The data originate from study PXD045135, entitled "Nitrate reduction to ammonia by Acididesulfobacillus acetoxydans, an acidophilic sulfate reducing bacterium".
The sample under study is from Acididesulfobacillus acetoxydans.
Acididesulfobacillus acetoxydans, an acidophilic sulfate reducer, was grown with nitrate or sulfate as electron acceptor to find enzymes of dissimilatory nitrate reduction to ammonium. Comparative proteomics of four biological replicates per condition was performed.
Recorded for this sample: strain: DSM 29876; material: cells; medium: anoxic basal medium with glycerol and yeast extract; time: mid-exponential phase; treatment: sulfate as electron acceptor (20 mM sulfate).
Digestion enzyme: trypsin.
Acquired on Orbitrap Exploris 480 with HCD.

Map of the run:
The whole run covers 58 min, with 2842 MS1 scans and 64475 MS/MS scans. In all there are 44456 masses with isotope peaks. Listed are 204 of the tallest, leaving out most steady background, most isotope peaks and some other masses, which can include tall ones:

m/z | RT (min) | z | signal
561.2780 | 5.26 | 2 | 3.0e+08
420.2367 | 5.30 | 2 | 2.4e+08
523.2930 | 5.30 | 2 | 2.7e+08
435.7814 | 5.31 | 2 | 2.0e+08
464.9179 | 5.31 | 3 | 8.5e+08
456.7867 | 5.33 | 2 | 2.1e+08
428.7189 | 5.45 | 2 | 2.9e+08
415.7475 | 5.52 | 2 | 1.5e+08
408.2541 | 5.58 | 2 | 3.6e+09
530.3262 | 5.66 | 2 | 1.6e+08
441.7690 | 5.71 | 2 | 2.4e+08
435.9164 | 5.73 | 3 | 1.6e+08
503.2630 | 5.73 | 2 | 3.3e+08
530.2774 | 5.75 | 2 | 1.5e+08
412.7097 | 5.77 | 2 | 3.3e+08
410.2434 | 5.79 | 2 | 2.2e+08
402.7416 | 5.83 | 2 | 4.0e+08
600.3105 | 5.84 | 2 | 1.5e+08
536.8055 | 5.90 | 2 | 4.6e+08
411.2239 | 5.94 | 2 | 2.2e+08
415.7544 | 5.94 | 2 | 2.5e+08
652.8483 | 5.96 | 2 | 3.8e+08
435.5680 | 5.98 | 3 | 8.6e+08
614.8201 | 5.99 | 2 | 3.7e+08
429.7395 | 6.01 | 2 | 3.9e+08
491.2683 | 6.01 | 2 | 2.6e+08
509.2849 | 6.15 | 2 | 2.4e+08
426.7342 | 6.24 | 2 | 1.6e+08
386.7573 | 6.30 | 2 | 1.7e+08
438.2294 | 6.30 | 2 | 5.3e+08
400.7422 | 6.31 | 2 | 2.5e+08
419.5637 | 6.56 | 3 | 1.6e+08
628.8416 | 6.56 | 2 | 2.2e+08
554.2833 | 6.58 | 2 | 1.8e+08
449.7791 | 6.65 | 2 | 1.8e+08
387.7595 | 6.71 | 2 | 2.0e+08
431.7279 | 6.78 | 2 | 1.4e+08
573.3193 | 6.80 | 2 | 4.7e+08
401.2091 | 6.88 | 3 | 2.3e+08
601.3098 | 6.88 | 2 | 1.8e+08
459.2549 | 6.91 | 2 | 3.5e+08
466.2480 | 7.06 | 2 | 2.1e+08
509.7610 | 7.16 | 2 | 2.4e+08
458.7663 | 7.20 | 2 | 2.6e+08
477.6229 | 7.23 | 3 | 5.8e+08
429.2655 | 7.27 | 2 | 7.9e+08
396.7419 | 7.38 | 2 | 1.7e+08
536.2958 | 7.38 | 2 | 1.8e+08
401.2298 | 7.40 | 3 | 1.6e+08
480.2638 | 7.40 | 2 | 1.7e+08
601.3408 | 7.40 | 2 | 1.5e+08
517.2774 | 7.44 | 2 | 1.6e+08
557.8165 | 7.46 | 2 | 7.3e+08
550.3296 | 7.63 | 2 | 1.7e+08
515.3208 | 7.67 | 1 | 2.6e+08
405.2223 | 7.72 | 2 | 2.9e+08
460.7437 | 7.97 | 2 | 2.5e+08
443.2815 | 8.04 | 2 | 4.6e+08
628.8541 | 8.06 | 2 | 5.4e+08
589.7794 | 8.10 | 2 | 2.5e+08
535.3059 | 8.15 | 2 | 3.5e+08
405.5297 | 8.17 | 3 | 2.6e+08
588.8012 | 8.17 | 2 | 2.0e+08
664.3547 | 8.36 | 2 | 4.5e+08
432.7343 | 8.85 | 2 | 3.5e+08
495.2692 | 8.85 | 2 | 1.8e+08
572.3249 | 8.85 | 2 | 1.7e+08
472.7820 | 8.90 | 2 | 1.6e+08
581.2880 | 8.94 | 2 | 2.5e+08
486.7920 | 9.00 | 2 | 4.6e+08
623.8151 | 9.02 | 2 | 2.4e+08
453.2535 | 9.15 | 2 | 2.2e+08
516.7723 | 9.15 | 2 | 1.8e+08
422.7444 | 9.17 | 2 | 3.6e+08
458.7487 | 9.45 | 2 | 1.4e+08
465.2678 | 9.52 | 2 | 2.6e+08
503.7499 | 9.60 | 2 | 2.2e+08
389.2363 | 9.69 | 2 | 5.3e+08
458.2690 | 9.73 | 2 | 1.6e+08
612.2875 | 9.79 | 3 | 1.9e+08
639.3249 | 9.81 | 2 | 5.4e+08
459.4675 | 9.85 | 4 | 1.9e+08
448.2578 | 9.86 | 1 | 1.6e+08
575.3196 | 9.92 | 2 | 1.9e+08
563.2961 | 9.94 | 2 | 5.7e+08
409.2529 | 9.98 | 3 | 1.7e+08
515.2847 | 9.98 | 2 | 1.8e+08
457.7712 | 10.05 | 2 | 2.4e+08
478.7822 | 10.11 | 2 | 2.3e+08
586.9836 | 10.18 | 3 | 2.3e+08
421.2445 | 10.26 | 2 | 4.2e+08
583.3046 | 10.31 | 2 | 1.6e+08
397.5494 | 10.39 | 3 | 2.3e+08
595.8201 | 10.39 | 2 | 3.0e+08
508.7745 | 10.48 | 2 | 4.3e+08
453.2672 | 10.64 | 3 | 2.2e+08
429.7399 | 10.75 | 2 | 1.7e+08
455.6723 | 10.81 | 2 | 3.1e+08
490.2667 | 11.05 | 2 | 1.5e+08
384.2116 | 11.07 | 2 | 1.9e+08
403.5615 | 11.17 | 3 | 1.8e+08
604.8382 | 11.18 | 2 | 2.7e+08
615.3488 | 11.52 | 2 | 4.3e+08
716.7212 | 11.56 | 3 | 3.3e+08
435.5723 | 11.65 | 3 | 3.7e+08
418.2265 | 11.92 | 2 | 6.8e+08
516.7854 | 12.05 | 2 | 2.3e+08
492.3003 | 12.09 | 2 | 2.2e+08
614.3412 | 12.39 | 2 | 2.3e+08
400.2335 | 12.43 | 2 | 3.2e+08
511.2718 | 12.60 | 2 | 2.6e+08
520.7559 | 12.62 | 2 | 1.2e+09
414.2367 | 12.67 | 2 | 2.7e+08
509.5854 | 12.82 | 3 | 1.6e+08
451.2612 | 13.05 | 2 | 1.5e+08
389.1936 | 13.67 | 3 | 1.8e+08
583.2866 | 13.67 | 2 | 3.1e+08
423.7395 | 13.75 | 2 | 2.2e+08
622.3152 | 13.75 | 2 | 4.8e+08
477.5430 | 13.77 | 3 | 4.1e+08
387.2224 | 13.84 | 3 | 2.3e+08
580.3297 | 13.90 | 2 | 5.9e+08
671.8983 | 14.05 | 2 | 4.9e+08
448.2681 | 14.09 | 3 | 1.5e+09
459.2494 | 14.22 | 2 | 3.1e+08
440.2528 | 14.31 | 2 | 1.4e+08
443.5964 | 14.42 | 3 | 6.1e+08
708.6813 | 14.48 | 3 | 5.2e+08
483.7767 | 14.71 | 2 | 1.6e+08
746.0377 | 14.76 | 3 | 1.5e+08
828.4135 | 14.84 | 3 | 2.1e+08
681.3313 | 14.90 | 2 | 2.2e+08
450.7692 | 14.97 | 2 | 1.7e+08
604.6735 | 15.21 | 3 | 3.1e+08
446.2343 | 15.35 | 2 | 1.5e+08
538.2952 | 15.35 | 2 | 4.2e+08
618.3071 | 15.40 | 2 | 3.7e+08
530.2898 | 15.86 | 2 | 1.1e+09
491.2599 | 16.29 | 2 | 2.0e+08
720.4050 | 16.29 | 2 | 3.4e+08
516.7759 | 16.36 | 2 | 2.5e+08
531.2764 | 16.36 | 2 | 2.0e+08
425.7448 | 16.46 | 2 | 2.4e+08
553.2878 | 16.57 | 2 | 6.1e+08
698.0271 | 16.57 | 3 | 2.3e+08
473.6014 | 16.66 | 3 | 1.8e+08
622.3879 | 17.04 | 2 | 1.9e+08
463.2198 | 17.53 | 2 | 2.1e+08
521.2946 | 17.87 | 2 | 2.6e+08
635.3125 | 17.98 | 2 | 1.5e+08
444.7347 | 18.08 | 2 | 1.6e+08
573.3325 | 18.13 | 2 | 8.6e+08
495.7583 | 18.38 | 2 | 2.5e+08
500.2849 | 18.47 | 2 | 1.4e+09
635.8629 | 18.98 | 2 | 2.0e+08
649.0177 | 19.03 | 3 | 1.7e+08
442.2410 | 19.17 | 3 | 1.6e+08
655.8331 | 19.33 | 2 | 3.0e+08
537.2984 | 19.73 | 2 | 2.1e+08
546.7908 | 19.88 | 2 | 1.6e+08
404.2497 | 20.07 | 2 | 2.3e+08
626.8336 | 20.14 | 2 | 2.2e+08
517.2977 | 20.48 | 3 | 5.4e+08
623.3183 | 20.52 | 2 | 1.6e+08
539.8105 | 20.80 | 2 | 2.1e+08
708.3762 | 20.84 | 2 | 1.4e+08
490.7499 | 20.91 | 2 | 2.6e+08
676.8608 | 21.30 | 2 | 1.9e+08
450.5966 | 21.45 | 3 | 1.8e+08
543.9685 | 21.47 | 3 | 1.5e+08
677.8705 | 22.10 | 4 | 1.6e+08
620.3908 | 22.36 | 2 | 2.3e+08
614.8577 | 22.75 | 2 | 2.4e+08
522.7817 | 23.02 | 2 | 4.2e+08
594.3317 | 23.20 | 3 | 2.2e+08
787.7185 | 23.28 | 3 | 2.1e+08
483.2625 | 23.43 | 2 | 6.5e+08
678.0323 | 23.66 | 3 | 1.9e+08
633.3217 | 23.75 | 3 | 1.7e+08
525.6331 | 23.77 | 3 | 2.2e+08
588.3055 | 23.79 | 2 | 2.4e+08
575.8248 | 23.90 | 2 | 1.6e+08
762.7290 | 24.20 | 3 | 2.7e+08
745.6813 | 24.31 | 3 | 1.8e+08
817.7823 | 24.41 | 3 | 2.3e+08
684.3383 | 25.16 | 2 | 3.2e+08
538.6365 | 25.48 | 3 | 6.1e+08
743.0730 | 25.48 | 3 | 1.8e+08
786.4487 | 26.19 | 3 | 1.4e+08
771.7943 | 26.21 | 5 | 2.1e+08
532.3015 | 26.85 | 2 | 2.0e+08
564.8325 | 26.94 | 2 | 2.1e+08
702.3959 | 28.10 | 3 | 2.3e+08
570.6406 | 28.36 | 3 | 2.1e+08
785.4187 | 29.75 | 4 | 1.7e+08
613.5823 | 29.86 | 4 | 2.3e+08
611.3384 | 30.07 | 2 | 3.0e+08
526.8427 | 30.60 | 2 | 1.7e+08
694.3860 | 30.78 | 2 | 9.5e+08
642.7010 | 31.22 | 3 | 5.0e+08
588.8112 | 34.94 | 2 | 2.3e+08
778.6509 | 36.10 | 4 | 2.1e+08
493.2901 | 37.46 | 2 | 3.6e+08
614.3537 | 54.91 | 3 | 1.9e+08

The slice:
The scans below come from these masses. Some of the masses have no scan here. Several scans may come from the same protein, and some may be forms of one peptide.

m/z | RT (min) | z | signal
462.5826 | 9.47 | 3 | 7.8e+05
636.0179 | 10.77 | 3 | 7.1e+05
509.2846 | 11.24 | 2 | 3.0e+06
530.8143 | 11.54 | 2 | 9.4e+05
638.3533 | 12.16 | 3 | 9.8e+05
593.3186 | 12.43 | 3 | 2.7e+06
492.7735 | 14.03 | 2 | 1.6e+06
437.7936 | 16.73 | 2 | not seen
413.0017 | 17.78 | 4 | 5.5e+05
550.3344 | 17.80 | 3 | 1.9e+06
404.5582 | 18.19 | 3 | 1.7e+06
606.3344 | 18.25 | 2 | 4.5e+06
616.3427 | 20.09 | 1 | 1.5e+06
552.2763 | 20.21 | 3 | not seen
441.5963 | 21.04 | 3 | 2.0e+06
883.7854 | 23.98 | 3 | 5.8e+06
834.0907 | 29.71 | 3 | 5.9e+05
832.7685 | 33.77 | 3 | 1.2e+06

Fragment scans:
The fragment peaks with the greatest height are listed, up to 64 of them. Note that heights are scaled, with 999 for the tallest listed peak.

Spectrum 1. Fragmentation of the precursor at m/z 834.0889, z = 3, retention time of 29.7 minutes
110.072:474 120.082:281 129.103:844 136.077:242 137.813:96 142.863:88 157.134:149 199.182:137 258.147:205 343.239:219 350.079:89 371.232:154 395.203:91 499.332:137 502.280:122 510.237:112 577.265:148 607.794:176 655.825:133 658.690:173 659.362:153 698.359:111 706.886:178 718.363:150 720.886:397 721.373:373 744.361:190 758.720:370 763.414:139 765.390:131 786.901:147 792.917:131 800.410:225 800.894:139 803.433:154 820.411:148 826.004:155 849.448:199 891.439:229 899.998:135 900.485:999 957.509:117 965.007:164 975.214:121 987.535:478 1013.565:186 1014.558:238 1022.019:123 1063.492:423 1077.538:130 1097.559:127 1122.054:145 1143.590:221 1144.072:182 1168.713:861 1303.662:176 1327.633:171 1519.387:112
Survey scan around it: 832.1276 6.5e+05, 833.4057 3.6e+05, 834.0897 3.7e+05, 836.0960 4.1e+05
Suggested sequence: no peptide assigned

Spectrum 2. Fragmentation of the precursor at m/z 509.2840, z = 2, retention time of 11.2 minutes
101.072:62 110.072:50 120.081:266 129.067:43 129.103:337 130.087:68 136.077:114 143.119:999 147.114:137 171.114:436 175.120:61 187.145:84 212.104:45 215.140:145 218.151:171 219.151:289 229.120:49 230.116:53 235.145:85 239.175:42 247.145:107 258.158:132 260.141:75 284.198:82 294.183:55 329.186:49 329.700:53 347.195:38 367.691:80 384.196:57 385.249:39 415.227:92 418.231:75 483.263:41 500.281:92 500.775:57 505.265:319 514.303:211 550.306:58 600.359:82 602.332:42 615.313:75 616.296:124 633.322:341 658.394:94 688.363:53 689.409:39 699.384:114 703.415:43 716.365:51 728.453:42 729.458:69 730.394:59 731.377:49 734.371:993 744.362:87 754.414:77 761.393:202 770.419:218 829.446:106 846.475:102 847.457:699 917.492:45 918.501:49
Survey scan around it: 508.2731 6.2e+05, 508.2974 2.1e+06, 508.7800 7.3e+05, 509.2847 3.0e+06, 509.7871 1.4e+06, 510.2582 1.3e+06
Suggested sequence: GILTQSAEAK
How sure: confident
Protein: Aminotransferase class I and II (DEACI_2848, A0A8S0Y3K8)
Peak assignments: 143.119 [a2], 734.371 [y7], 847.457 [y8], 171.114 [b2], 633.322 [y6], 129.103 [y1-H2O], 505.265 [y5], 218.151 [y2], 215.140 [internal-LT], 147.114 [y1], 616.296 [y6-NH3], 829.446 [y8-H2O], 500.281 [prec-H2O++], 415.227 [y8-H2O++], 187.145 [internal-LT-CO], 284.198 [b3], 367.691 [y7++], 615.313 [y6-H2O], 418.231 [y4], 130.087 [y1-NH3], 101.072 [imm(Q)], 500.775 [prec-NH3++], 230.116 [internal-TQ], 716.365 [y7-H2O], 329.186 [y3-H2O], 212.104 [internal-TQ-H2O], 385.249 [b4], 347.195 [y3]
Probably co-isolated: VFAGQPNVGK, charge 2, m/z 508.78; its peaks: 247.145 [b2], 514.303 [y5], 699.384 [y7], 770.419 [y8], 917.492 [y9]

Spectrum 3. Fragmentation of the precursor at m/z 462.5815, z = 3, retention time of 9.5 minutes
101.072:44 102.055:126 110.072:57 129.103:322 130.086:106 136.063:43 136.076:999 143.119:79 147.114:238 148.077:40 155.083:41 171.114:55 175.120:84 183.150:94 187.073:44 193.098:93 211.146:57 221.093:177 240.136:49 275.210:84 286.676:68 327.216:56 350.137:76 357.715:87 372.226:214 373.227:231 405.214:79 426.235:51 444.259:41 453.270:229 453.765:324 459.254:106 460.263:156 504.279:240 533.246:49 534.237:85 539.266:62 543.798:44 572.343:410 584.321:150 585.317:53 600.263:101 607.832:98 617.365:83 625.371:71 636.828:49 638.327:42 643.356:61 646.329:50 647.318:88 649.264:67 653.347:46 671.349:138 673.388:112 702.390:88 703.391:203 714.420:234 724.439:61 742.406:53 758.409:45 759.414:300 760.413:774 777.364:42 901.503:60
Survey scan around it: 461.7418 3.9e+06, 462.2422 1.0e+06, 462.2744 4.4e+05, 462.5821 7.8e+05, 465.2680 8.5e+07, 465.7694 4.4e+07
Suggested sequence: IGNAEDLTPAEKK
How sure: confident
Protein: 2Fe-2S ferredoxin-type iron-sulfur binding domain protein (DEACI_1433, A0A8S0X4H8)
Peak assignments: 572.343 [y5], 129.103 [y1-H2O], 147.114 [y1], 102.055 [imm(E)], 673.388 [y6], 130.086 [y1-NH3], 600.263 [b6], 275.210 [y2], 143.119 [a2], 286.676 [y5++], 901.503 [y8], 171.114 [b2], 636.828 [y12++]
Probably co-isolated: RAVQESPIVTER, charge 3, m/z 462.26; its peaks: 175.120 [y1], 327.216 [b3], 405.214 [y3], 504.279 [y4], 584.321 [b5], 617.365 [y5], 671.349 [b6], 714.420 [y6]

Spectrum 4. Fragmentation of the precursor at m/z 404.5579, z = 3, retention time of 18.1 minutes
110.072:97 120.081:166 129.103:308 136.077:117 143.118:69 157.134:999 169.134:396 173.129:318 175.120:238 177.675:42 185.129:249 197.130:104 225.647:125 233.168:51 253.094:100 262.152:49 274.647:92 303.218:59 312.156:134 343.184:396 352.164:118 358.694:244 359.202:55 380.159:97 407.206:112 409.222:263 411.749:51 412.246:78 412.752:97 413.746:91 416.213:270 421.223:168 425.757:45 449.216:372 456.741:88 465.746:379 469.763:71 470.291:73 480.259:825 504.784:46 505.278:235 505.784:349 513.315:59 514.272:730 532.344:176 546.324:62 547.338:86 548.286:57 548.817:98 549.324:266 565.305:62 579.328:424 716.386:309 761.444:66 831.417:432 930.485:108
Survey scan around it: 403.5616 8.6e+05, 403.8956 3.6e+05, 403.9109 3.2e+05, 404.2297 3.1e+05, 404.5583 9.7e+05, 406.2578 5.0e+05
Suggested sequence: ALPVDHVAFSR
How sure: confident
Protein: 2Fe-2S ferredoxin-type iron-sulfur binding domain protein (DEACI_1433, A0A8S0X4H8)
Peak assignments: 157.134 [a2], 480.259 [y4], 514.272 [y9++], 831.417 [y7], 579.328 [y5], 169.134 [internal-PV-CO], 343.184 [y9+++], 465.746 [y8++], 449.216 [internal-PVDH], 716.386 [y6], 416.213 [y7++], 409.222 [y3], 185.129 [b2], 358.694 [y6++], 175.120 [y1], 120.081 [imm(F)], 312.156 [internal-PVD], 352.164 [internal-VDH], 407.206 [y7-H2O++], 930.485 [y8], 197.130 [internal-PV], 253.094 [internal-DH], 110.072 [imm(H)], 456.741 [y8-H2O++], 548.286 [internal-PVDHV], 262.152 [y2]

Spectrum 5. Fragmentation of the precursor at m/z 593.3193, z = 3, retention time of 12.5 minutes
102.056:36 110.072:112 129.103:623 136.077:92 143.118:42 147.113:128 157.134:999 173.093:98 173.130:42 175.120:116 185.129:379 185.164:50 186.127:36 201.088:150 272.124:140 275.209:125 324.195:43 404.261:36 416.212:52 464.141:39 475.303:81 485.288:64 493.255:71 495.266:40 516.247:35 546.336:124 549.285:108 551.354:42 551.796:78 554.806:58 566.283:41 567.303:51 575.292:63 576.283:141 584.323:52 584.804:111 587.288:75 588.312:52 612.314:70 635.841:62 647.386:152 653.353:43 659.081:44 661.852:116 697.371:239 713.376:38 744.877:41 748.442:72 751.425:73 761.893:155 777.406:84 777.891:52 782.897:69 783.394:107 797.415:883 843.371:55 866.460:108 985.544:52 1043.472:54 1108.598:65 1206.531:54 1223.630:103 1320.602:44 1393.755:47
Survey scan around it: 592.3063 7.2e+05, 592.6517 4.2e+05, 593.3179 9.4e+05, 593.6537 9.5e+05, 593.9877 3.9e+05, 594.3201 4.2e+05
Suggested sequence: AIAEAVDNKDAEYIKK
How sure: confident
Protein: Methyltetrahydrofolate:corrinoid/iron-sulfur protein methyltransferase (DEACI_1617, A0A8S0XDE0)
Peak assignments: 157.134 [a2], 797.415 [y14++], 129.103 [y1-H2O], 185.129 [b2], 697.371 [y12++], 761.893 [y13++], 201.088 [internal-AE], 272.124 [internal-AEA], 147.113 [y1], 275.209 [y2], 661.852 [y11++], 866.460 [y7], 1223.630 [y10], 173.093 [internal-AE-CO], 136.077 [imm(Y)], 751.425 [y6], 612.314 [y10++], 1108.598 [y9], 554.806 [y9++], 1393.755 [y12], 551.354 [y4], 102.056 [imm(E)]

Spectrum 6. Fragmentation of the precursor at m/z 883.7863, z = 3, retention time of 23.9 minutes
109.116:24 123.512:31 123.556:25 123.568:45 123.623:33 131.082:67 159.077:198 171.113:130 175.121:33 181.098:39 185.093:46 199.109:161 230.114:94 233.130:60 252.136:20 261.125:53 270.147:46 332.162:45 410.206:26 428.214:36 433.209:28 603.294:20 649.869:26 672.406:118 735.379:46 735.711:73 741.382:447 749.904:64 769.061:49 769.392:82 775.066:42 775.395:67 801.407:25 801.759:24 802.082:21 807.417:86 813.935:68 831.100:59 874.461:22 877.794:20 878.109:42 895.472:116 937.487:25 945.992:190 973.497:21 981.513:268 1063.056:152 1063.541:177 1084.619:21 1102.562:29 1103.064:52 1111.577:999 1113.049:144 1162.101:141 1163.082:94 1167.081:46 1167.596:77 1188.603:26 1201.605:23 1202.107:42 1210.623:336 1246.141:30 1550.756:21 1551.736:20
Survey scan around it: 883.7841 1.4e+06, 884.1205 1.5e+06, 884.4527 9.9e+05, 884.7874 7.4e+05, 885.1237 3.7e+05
Suggested sequence: SAAPTPYATYQNSGRPLSDTPVSLR
How sure: confident
Protein: Papain cysteine protease (DEACI_0557, A0A8S0XBP0)
Peak assignments: 1111.577 [y20++], 741.382 [y14-NH3++], 1210.623 [y22++], 981.513 [y18++], 159.077 [b2], 945.992 [y17++], 199.109 [internal-PT], 1063.056 [y19++], 1162.101 [y21++], 171.113 [internal-PT-CO], 672.406 [y6], 895.472 [y16++], 230.114 [b3], 807.417 [y22+++], 813.935 [y15++], 131.082 [a2], 749.904 [y14++], 233.130 [internal-PY-CO], 831.100 [y23+++], 261.125 [internal-PY], 1103.064 [y20-NH3++], 270.147 [internal-APT], 332.162 [internal-PYA], 878.109 [prec-NH3+++], 1202.107 [y22-NH3++], 181.098 [internal-PT-H2O], 428.214 [b5], 175.121 [y1], 1246.141 [y23++], 1102.562 [y20-H2O++], 433.209 [internal-TPYA], 410.206 [b5-H2O], 937.487 [y17-NH3++], 1201.605 [y22-H2O++], 874.461 [y8], 1084.619 [y10], 877.794 [prec-H2O+++], 252.136 [internal-APT-H2O]

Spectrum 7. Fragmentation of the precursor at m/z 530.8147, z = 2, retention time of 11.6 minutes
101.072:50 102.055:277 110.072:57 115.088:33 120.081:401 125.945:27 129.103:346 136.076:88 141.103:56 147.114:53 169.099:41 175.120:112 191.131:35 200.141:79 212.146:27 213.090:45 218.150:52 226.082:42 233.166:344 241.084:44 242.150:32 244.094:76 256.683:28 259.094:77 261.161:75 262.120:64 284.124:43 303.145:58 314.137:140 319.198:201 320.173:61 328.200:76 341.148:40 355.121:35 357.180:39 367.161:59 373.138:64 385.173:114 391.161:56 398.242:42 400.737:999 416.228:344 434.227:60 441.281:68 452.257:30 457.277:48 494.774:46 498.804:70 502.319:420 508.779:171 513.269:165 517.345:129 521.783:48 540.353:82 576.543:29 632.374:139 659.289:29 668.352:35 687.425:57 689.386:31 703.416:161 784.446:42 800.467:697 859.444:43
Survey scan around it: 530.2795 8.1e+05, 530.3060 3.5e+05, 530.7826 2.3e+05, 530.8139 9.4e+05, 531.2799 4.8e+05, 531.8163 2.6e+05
Suggested sequence: FLPADKTIR
How sure: confident
Protein: 2Fe-2S ferredoxin-type iron-sulfur binding domain protein (DEACI_1433, A0A8S0X4H8)
Peak assignments: 400.737 [y7++], 800.467 [y7], 120.081 [imm(F)], 233.166 [a2], 513.269 [internal-PADKT], 703.416 [y6], 632.374 [y5], 517.345 [y4], 175.120 [y1], 261.161 [b2], 141.103 [internal-PA-CO], 457.277 [y8++], 284.124 [internal-PAD], 169.099 [internal-PA]

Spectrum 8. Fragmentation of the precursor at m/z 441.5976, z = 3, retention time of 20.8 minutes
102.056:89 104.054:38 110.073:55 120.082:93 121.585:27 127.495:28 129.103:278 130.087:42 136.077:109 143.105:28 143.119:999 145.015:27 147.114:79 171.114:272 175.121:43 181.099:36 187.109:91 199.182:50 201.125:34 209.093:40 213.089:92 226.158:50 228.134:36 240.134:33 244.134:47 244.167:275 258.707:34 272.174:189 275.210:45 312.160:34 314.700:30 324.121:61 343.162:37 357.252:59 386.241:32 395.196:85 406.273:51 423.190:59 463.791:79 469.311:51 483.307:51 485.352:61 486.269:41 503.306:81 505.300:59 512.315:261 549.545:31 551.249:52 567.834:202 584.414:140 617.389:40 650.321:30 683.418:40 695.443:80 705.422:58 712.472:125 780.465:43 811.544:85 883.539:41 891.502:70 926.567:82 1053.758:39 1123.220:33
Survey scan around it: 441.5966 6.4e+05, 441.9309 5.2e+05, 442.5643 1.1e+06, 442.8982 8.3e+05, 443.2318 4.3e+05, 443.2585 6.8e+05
Suggested sequence: GIEPDVQVKLPK
How sure: confident
Protein: C-terminal-processing peptidase S41A (DEACI_0327, A0A8S0X320)
Peak assignments: 143.119 [a2], 129.103 [y1-H2O], 244.167 [y2], 171.114 [b2], 512.315 [y9++], 567.834 [y10-H2O++], 584.414 [y5], 712.472 [y6], 213.089 [internal-PD], 102.056 [imm(E)], 811.544 [y7], 926.567 [y8], 503.306 [y9-H2O++], 695.443 [y6-NH3], 147.114 [y1], 463.791 [y8++], 485.352 [y4], 357.252 [y3], 406.273 [y7++], 226.158 [y2-H2O], 130.087 [y1-NH3], 343.162 [internal-DVQ], 228.134 [internal-VQ], 312.160 [internal-PDV]

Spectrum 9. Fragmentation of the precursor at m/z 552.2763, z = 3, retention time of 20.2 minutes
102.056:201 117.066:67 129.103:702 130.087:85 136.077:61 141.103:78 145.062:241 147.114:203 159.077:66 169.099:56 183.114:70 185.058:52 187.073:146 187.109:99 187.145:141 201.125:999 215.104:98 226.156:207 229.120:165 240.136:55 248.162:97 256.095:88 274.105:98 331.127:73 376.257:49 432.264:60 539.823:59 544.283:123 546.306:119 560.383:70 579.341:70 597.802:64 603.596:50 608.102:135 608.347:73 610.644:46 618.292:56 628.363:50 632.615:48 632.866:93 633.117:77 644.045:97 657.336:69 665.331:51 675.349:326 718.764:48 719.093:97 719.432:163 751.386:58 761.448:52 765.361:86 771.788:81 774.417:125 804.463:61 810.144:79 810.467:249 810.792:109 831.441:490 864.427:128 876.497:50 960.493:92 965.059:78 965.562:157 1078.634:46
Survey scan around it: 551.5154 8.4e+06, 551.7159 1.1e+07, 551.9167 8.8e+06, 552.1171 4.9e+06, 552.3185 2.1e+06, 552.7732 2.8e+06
Suggested sequence: unidentified
Part of the spectrum fits: SGEGVENWVK, charge 2, m/z 552.77; its peaks: 145.062 [b2], 147.114 [y1], 274.105 [b3], 331.127 [b4], 546.306 [y4], 675.349 [y5], 774.417 [y6], 831.441 [y7]

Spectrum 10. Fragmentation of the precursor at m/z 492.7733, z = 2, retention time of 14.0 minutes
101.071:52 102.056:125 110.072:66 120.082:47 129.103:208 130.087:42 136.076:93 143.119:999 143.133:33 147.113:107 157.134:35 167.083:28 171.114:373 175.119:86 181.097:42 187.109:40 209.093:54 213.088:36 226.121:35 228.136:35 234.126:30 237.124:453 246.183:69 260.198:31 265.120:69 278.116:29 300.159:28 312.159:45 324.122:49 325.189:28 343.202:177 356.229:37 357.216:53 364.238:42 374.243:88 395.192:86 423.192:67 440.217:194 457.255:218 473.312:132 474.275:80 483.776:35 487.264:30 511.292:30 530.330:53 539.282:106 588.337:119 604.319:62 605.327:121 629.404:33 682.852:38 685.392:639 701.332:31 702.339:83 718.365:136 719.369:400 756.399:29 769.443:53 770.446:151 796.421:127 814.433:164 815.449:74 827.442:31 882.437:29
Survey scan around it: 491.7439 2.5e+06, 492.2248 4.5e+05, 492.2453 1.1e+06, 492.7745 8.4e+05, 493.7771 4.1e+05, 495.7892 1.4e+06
Compared with scan 8, this peptide measures about 338.24 Da lighter. Recurring here: scan 8's b2 and y1. Moved by the same mass, divided by the ion's charge: that scan's y5 to 246.183 (y2 here), y6 to 374.243 (y3 here), y7 to 473.312 (y4 here), y8 to 588.337 (y5 here), y9++ to 343.202 (y6++ here).
Suggested sequence: GIEPDVQVK
How sure: confident
Protein: C-terminal-processing peptidase S41A (DEACI_0327, A0A8S0X320)
Peak assignments: 143.119 [a2], 685.392 [y6], 171.114 [b2], 129.103 [y1-H2O], 440.217 [internal-PDVQ], 343.202 [y6++], 814.433 [y7], 473.312 [y4], 796.421 [y7-H2O], 102.056 [imm(E)], 588.337 [y5], 147.113 [y1], 539.282 [internal-PDVQV], 374.243 [y3], 246.183 [y2], 357.216 [y3-NH3], 101.071 [imm(Q)], 312.159 [internal-PDV], 130.087 [y1-NH3], 356.229 [y3-H2O], 213.088 [internal-PD], 483.776 [prec-H2O++], 228.136 [internal-VQ], 300.159 [b3]

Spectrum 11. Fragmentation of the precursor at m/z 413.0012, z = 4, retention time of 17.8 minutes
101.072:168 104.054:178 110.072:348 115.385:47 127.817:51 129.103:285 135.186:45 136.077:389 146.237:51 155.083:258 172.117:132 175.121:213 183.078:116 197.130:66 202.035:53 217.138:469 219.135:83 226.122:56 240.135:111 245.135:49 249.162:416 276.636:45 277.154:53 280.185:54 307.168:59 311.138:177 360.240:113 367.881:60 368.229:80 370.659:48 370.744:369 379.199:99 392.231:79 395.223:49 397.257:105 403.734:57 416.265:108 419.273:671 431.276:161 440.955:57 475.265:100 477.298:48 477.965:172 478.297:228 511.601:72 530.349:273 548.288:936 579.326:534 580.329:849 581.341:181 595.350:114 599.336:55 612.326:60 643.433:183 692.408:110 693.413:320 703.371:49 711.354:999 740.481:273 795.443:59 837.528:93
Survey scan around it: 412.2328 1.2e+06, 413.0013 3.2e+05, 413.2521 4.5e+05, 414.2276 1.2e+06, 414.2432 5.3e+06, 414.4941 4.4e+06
Suggested sequence: EAQLEKLPPLVQKR
How sure: confident
Protein: 2Fe-2S ferredoxin-type iron-sulfur binding domain protein (DEACI_1433, A0A8S0X4H8)
Peak assignments: 419.273 [y7++], 370.744 [y6++], 530.349 [y4], 740.481 [y6], 175.121 [y1], 643.433 [y5], 311.138 [b3-H2O], 101.072 [imm(Q)], 431.276 [y3], 183.078 [b2-H2O], 360.240 [y9+++], 837.528 [y7], 795.443 [b7-NH3], 440.955 [y11+++]

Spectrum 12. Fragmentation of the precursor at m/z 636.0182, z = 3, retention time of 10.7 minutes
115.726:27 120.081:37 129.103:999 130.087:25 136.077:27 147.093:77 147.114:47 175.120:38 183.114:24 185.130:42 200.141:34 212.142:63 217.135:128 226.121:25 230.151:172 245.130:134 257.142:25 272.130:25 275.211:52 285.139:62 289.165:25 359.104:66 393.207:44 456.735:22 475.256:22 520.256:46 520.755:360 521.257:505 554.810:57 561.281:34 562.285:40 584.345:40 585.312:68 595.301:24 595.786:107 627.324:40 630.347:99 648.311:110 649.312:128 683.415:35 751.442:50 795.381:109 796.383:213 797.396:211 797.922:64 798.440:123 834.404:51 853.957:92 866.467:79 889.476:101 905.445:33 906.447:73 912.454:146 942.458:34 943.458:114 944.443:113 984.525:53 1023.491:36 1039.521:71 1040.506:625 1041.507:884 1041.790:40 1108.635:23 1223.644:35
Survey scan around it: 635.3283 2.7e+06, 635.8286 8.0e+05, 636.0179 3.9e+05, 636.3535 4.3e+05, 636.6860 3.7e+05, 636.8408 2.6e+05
Compared with scan 5, this peptide measures about 128.10 Da heavier. Recurring here: that scan's y1, y2, y6, y7, y9++ and y10.
Suggested sequence: KAIAEAVDNKDAEYIKK
How sure: confident
Protein: Methyltetrahydrofolate:corrinoid/iron-sulfur protein methyltransferase (DEACI_1617, A0A8S0XDE0)
Peak assignments: 129.103 [y1-H2O], 798.440 [b8], 889.476 [y16++], 630.347 [prec-NH3+++], 853.957 [y15++], 866.467 [y7], 554.810 [y9++], 275.211 [y2], 751.442 [y6], 147.114 [y1], 584.345 [b6], 683.415 [b7], 1223.644 [y10], 200.141 [b2], 136.077 [imm(Y)], 130.087 [y1-NH3], 183.114 [b2-NH3]

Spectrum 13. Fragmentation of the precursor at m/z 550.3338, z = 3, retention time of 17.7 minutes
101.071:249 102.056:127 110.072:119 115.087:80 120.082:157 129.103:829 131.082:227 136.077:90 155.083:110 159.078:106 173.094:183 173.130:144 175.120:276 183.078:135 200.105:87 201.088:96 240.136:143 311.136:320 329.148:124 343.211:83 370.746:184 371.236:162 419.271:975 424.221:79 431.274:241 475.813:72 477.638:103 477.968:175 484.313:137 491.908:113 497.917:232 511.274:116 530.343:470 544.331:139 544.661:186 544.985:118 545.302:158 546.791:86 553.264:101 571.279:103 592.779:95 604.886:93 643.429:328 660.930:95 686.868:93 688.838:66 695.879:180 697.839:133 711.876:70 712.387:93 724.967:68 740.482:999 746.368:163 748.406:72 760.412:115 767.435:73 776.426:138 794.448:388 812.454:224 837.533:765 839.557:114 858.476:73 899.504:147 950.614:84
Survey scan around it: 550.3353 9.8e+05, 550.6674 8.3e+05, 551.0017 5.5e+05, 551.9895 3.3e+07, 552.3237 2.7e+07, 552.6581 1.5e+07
Same neutral mass as scan 11, at another charge and at about the same time. The peaks in common include that scan's y1, y3, y4, y5, y6, y6++, y7 and y7++.
Suggested sequence: EAQLEKLPPLVQKR
How sure: confident
Protein: 2Fe-2S ferredoxin-type iron-sulfur binding domain protein (DEACI_1433, A0A8S0X4H8)
Peak assignments: 740.482 [y6], 419.271 [y7++], 837.533 [y7], 530.343 [y4], 794.448 [b7-H2O], 643.429 [y5], 311.136 [b3-H2O], 175.120 [y1], 101.071 [imm(Q)], 431.274 [y3], 812.454 [b7], 544.661 [prec-NH3+++], 370.746 [y6++], 173.094 [a2], 544.331 [prec-H2O+++], 484.313 [internal-LEKL], 183.078 [b2-H2O], 102.056 [a1], 329.148 [b3], 571.279 [b5], 553.264 [b5-H2O], 201.088 [b2], 660.930 [y11++], 200.105 [internal-AQ], 950.614 [y8], 424.221 [b4-H2O], 475.813 [y8++]

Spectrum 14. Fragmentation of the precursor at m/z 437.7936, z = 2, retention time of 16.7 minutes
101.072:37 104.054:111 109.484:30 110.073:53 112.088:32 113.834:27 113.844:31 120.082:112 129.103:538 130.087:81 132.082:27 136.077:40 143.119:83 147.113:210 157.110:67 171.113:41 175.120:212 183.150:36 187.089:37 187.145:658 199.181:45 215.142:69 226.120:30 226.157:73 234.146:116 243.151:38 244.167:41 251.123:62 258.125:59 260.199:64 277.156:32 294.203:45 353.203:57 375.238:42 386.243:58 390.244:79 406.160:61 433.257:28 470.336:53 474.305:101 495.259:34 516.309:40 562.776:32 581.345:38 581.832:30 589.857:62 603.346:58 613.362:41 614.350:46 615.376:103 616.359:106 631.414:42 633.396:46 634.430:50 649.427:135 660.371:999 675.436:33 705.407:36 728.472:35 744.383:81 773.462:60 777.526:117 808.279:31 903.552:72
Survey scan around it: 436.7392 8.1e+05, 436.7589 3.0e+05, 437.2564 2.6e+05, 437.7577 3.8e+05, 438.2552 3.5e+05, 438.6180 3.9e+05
Suggested sequence: PKYLLLK
How sure: probable
Protein: Papain cysteine protease (DEACI_0557, A0A8S0XBP0)
Peak assignments: 129.103 [y1-H2O], 147.113 [y1], 649.427 [y5], 777.526 [y6], 615.376 [b5], 130.087 [y1-NH3], 226.157 [b2], 260.199 [y2], 136.077 [imm(Y)], 728.472 [b6]
Probably co-isolated: TLGEVLSR, charge 2, m/z 437.76; its peaks: 175.120 [y1], 215.142 [b2], 375.238 [y3], 474.305 [y4], 603.346 [y5], 613.362 [b6], 660.371 [y6]

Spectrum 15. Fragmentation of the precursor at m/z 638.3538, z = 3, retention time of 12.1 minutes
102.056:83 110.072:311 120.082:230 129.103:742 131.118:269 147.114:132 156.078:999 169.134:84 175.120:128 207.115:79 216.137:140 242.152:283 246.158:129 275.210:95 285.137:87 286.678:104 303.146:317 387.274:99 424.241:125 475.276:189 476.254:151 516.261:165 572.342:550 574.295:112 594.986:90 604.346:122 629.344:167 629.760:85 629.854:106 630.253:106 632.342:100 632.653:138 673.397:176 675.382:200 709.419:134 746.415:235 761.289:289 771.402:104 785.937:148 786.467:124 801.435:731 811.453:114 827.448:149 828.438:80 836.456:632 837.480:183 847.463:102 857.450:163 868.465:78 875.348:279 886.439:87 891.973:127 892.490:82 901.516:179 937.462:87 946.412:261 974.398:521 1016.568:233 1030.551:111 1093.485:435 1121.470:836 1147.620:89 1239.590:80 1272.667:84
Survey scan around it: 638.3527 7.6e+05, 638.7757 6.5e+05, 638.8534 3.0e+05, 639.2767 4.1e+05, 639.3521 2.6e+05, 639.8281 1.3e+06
Compared with scan 3, this peptide measures about 527.32 Da heavier. Shared peaks include scan 3's y1, y2, y5, y5++, y6 and y8.
Suggested sequence: LQTGKIGNAEDLTPAEKK
How sure: confident
Protein: 2Fe-2S ferredoxin-type iron-sulfur binding domain protein (DEACI_1433, A0A8S0X4H8)
Peak assignments: 129.103 [y1-H2O], 836.456 [y16++], 572.342 [y5], 242.152 [b2], 746.415 [b15-H2O++], 901.516 [y8], 673.397 [y6], 827.448 [y16-H2O++], 785.937 [y15++], 147.114 [y1], 891.973 [y17-NH3++], 786.467 [y7], 1030.551 [y9], 286.678 [y5++], 632.342 [prec-H2O+++], 275.210 [y2], 1272.667 [y12], 102.056 [imm(E)]
Probably co-isolated: AYFREVGNETAAKTEAR, charge 3, m/z 638.32; its peaks: 175.120 [y1], 246.158 [y2], 476.254 [y4], 604.346 [y5], 675.382 [y6], 937.462 [b8]

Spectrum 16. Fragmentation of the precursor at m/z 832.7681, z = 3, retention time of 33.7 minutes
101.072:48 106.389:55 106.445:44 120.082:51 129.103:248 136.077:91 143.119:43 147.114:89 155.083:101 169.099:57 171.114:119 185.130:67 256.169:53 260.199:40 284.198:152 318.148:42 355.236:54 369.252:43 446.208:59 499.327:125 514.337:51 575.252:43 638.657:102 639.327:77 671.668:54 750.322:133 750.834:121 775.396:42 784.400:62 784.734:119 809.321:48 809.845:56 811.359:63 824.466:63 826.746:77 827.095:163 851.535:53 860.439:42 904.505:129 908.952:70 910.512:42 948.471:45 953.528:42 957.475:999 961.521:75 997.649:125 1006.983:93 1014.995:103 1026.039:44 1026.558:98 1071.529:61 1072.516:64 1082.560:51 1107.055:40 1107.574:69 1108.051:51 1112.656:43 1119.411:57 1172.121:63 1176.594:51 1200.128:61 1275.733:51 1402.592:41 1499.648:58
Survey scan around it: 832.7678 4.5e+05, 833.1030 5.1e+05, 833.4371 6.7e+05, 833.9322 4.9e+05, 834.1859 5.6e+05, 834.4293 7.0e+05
Suggested sequence: VALALDPPTVEEQTADWERLSR
How sure: probable
Protein: 2Fe-2S ferredoxin-type iron-sulfur binding domain protein (DEACI_1433, A0A8S0X4H8)
Peak assignments: 957.475 [y16++], 827.095 [prec-NH3+++], 284.198 [b3], 171.114 [b2], 1014.995 [y17++], 908.952 [y15++], 1071.529 [y18++], 355.236 [b4], 256.169 [internal-ALA], 101.072 [imm(Q)], 948.471 [y16-H2O++], 143.119 [a2], 369.252 [internal-ALAL], 1107.055 [y19++]

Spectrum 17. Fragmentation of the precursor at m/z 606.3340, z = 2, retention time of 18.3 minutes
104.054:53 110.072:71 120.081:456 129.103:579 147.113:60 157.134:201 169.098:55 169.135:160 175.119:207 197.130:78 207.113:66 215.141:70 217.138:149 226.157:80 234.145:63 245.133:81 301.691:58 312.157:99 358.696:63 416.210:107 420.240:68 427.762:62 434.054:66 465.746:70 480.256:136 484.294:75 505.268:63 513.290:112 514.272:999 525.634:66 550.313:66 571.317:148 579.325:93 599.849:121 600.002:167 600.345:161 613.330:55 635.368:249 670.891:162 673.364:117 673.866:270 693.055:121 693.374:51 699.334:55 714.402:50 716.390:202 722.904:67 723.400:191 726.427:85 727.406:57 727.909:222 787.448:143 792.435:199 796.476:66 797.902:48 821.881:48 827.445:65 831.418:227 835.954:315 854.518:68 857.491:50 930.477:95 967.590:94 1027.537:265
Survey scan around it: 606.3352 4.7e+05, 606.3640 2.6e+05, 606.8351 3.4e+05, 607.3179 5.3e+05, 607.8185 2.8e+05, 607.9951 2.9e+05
Same neutral mass as scan 4, at another charge and at about the same time. The peaks in common include scan 4's y5, y6, y6++, y7, y7++, y8, y8++ and y9++.
Suggested sequence: ALPVDHVAFSR
How sure: confident
Protein: 2Fe-2S ferredoxin-type iron-sulfur binding domain protein (DEACI_1433, A0A8S0X4H8)
Peak assignments: 514.272 [y9++], 120.081 [imm(F)], 1027.537 [y9], 831.418 [y7], 175.119 [y1], 716.390 [y6], 157.134 [a2], 480.256 [y4], 416.210 [y7++], 312.157 [internal-PVD], 930.477 [y8], 579.325 [y5], 110.072 [imm(H)], 465.746 [y8++], 358.696 [y6++], 505.268 [y9-H2O++], 714.402 [b7-H2O]

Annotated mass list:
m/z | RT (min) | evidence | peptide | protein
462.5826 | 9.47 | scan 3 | IGNAEDLTPAEKK | 2Fe-2S ferredoxin-type iron-sulfur binding domain protein (A0A8S0X4H8)
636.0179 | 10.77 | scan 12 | KAIAEAVDNKDAEYIKK | Methyltetrahydrofolate:corrinoid/iron-sulfur protein methyltransferase (A0A8S0XDE0)
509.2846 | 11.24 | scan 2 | GILTQSAEAK | Aminotransferase class I and II (A0A8S0Y3K8)
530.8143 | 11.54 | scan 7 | FLPADKTIR | 2Fe-2S ferredoxin-type iron-sulfur binding domain protein (A0A8S0X4H8)
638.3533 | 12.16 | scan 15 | LQTGKIGNAEDLTPAEKK | 2Fe-2S ferredoxin-type iron-sulfur binding domain protein (A0A8S0X4H8)
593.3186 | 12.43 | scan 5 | AIAEAVDNKDAEYIKK | Methyltetrahydrofolate:corrinoid/iron-sulfur protein methyltransferase (A0A8S0XDE0)
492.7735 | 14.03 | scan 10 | GIEPDVQVK | C-terminal-processing peptidase S41A (A0A8S0X320)
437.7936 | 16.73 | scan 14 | PKYLLLK | Papain cysteine protease (A0A8S0XBP0)
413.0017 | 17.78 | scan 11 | EAQLEKLPPLVQKR | 2Fe-2S ferredoxin-type iron-sulfur binding domain protein (A0A8S0X4H8)
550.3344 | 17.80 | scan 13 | EAQLEKLPPLVQKR | 2Fe-2S ferredoxin-type iron-sulfur binding domain protein (A0A8S0X4H8)
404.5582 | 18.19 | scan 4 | ALPVDHVAFSR | 2Fe-2S ferredoxin-type iron-sulfur binding domain protein (A0A8S0X4H8)
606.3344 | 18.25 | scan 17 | ALPVDHVAFSR | 2Fe-2S ferredoxin-type iron-sulfur binding domain protein (A0A8S0X4H8)
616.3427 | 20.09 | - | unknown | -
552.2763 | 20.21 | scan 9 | unknown | -
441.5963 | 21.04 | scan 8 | GIEPDVQVKLPK | C-terminal-processing peptidase S41A (A0A8S0X320)
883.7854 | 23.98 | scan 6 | SAAPTPYATYQNSGRPLSDTPVSLR | Papain cysteine protease (A0A8S0XBP0)
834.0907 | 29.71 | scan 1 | unknown | -
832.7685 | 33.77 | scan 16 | VALALDPPTVEEQTADWERLSR | 2Fe-2S ferredoxin-type iron-sulfur binding domain protein (A0A8S0X4H8)

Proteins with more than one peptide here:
- Scans 3, 4, 7, 11, 13, 15, 16 and 17: 6 peptides of 2Fe-2S ferredoxin-type iron-sulfur binding domain protein (DEACI_1433, A0A8S0X4H8). These scans cover residues 6-14, 49-66, 122-154 and 455-468 of its 608 residues.
- Scans 5 and 12: 2 peptides of Methyltetrahydrofolate:corrinoid/iron-sulfur protein methyltransferase (DEACI_1617, A0A8S0XDE0). These scans cover residues 13-29 of its 266 residues.
- Scans 6 and 14: 2 peptides of Papain cysteine protease (DEACI_0557, A0A8S0XBP0). These scans cover residues 2-33 of its 272 residues.
- Scans 8 and 10: 2 peptides of C-terminal-processing peptidase S41A (DEACI_0327, A0A8S0X320). These scans cover residues 353-364 of its 394 residues.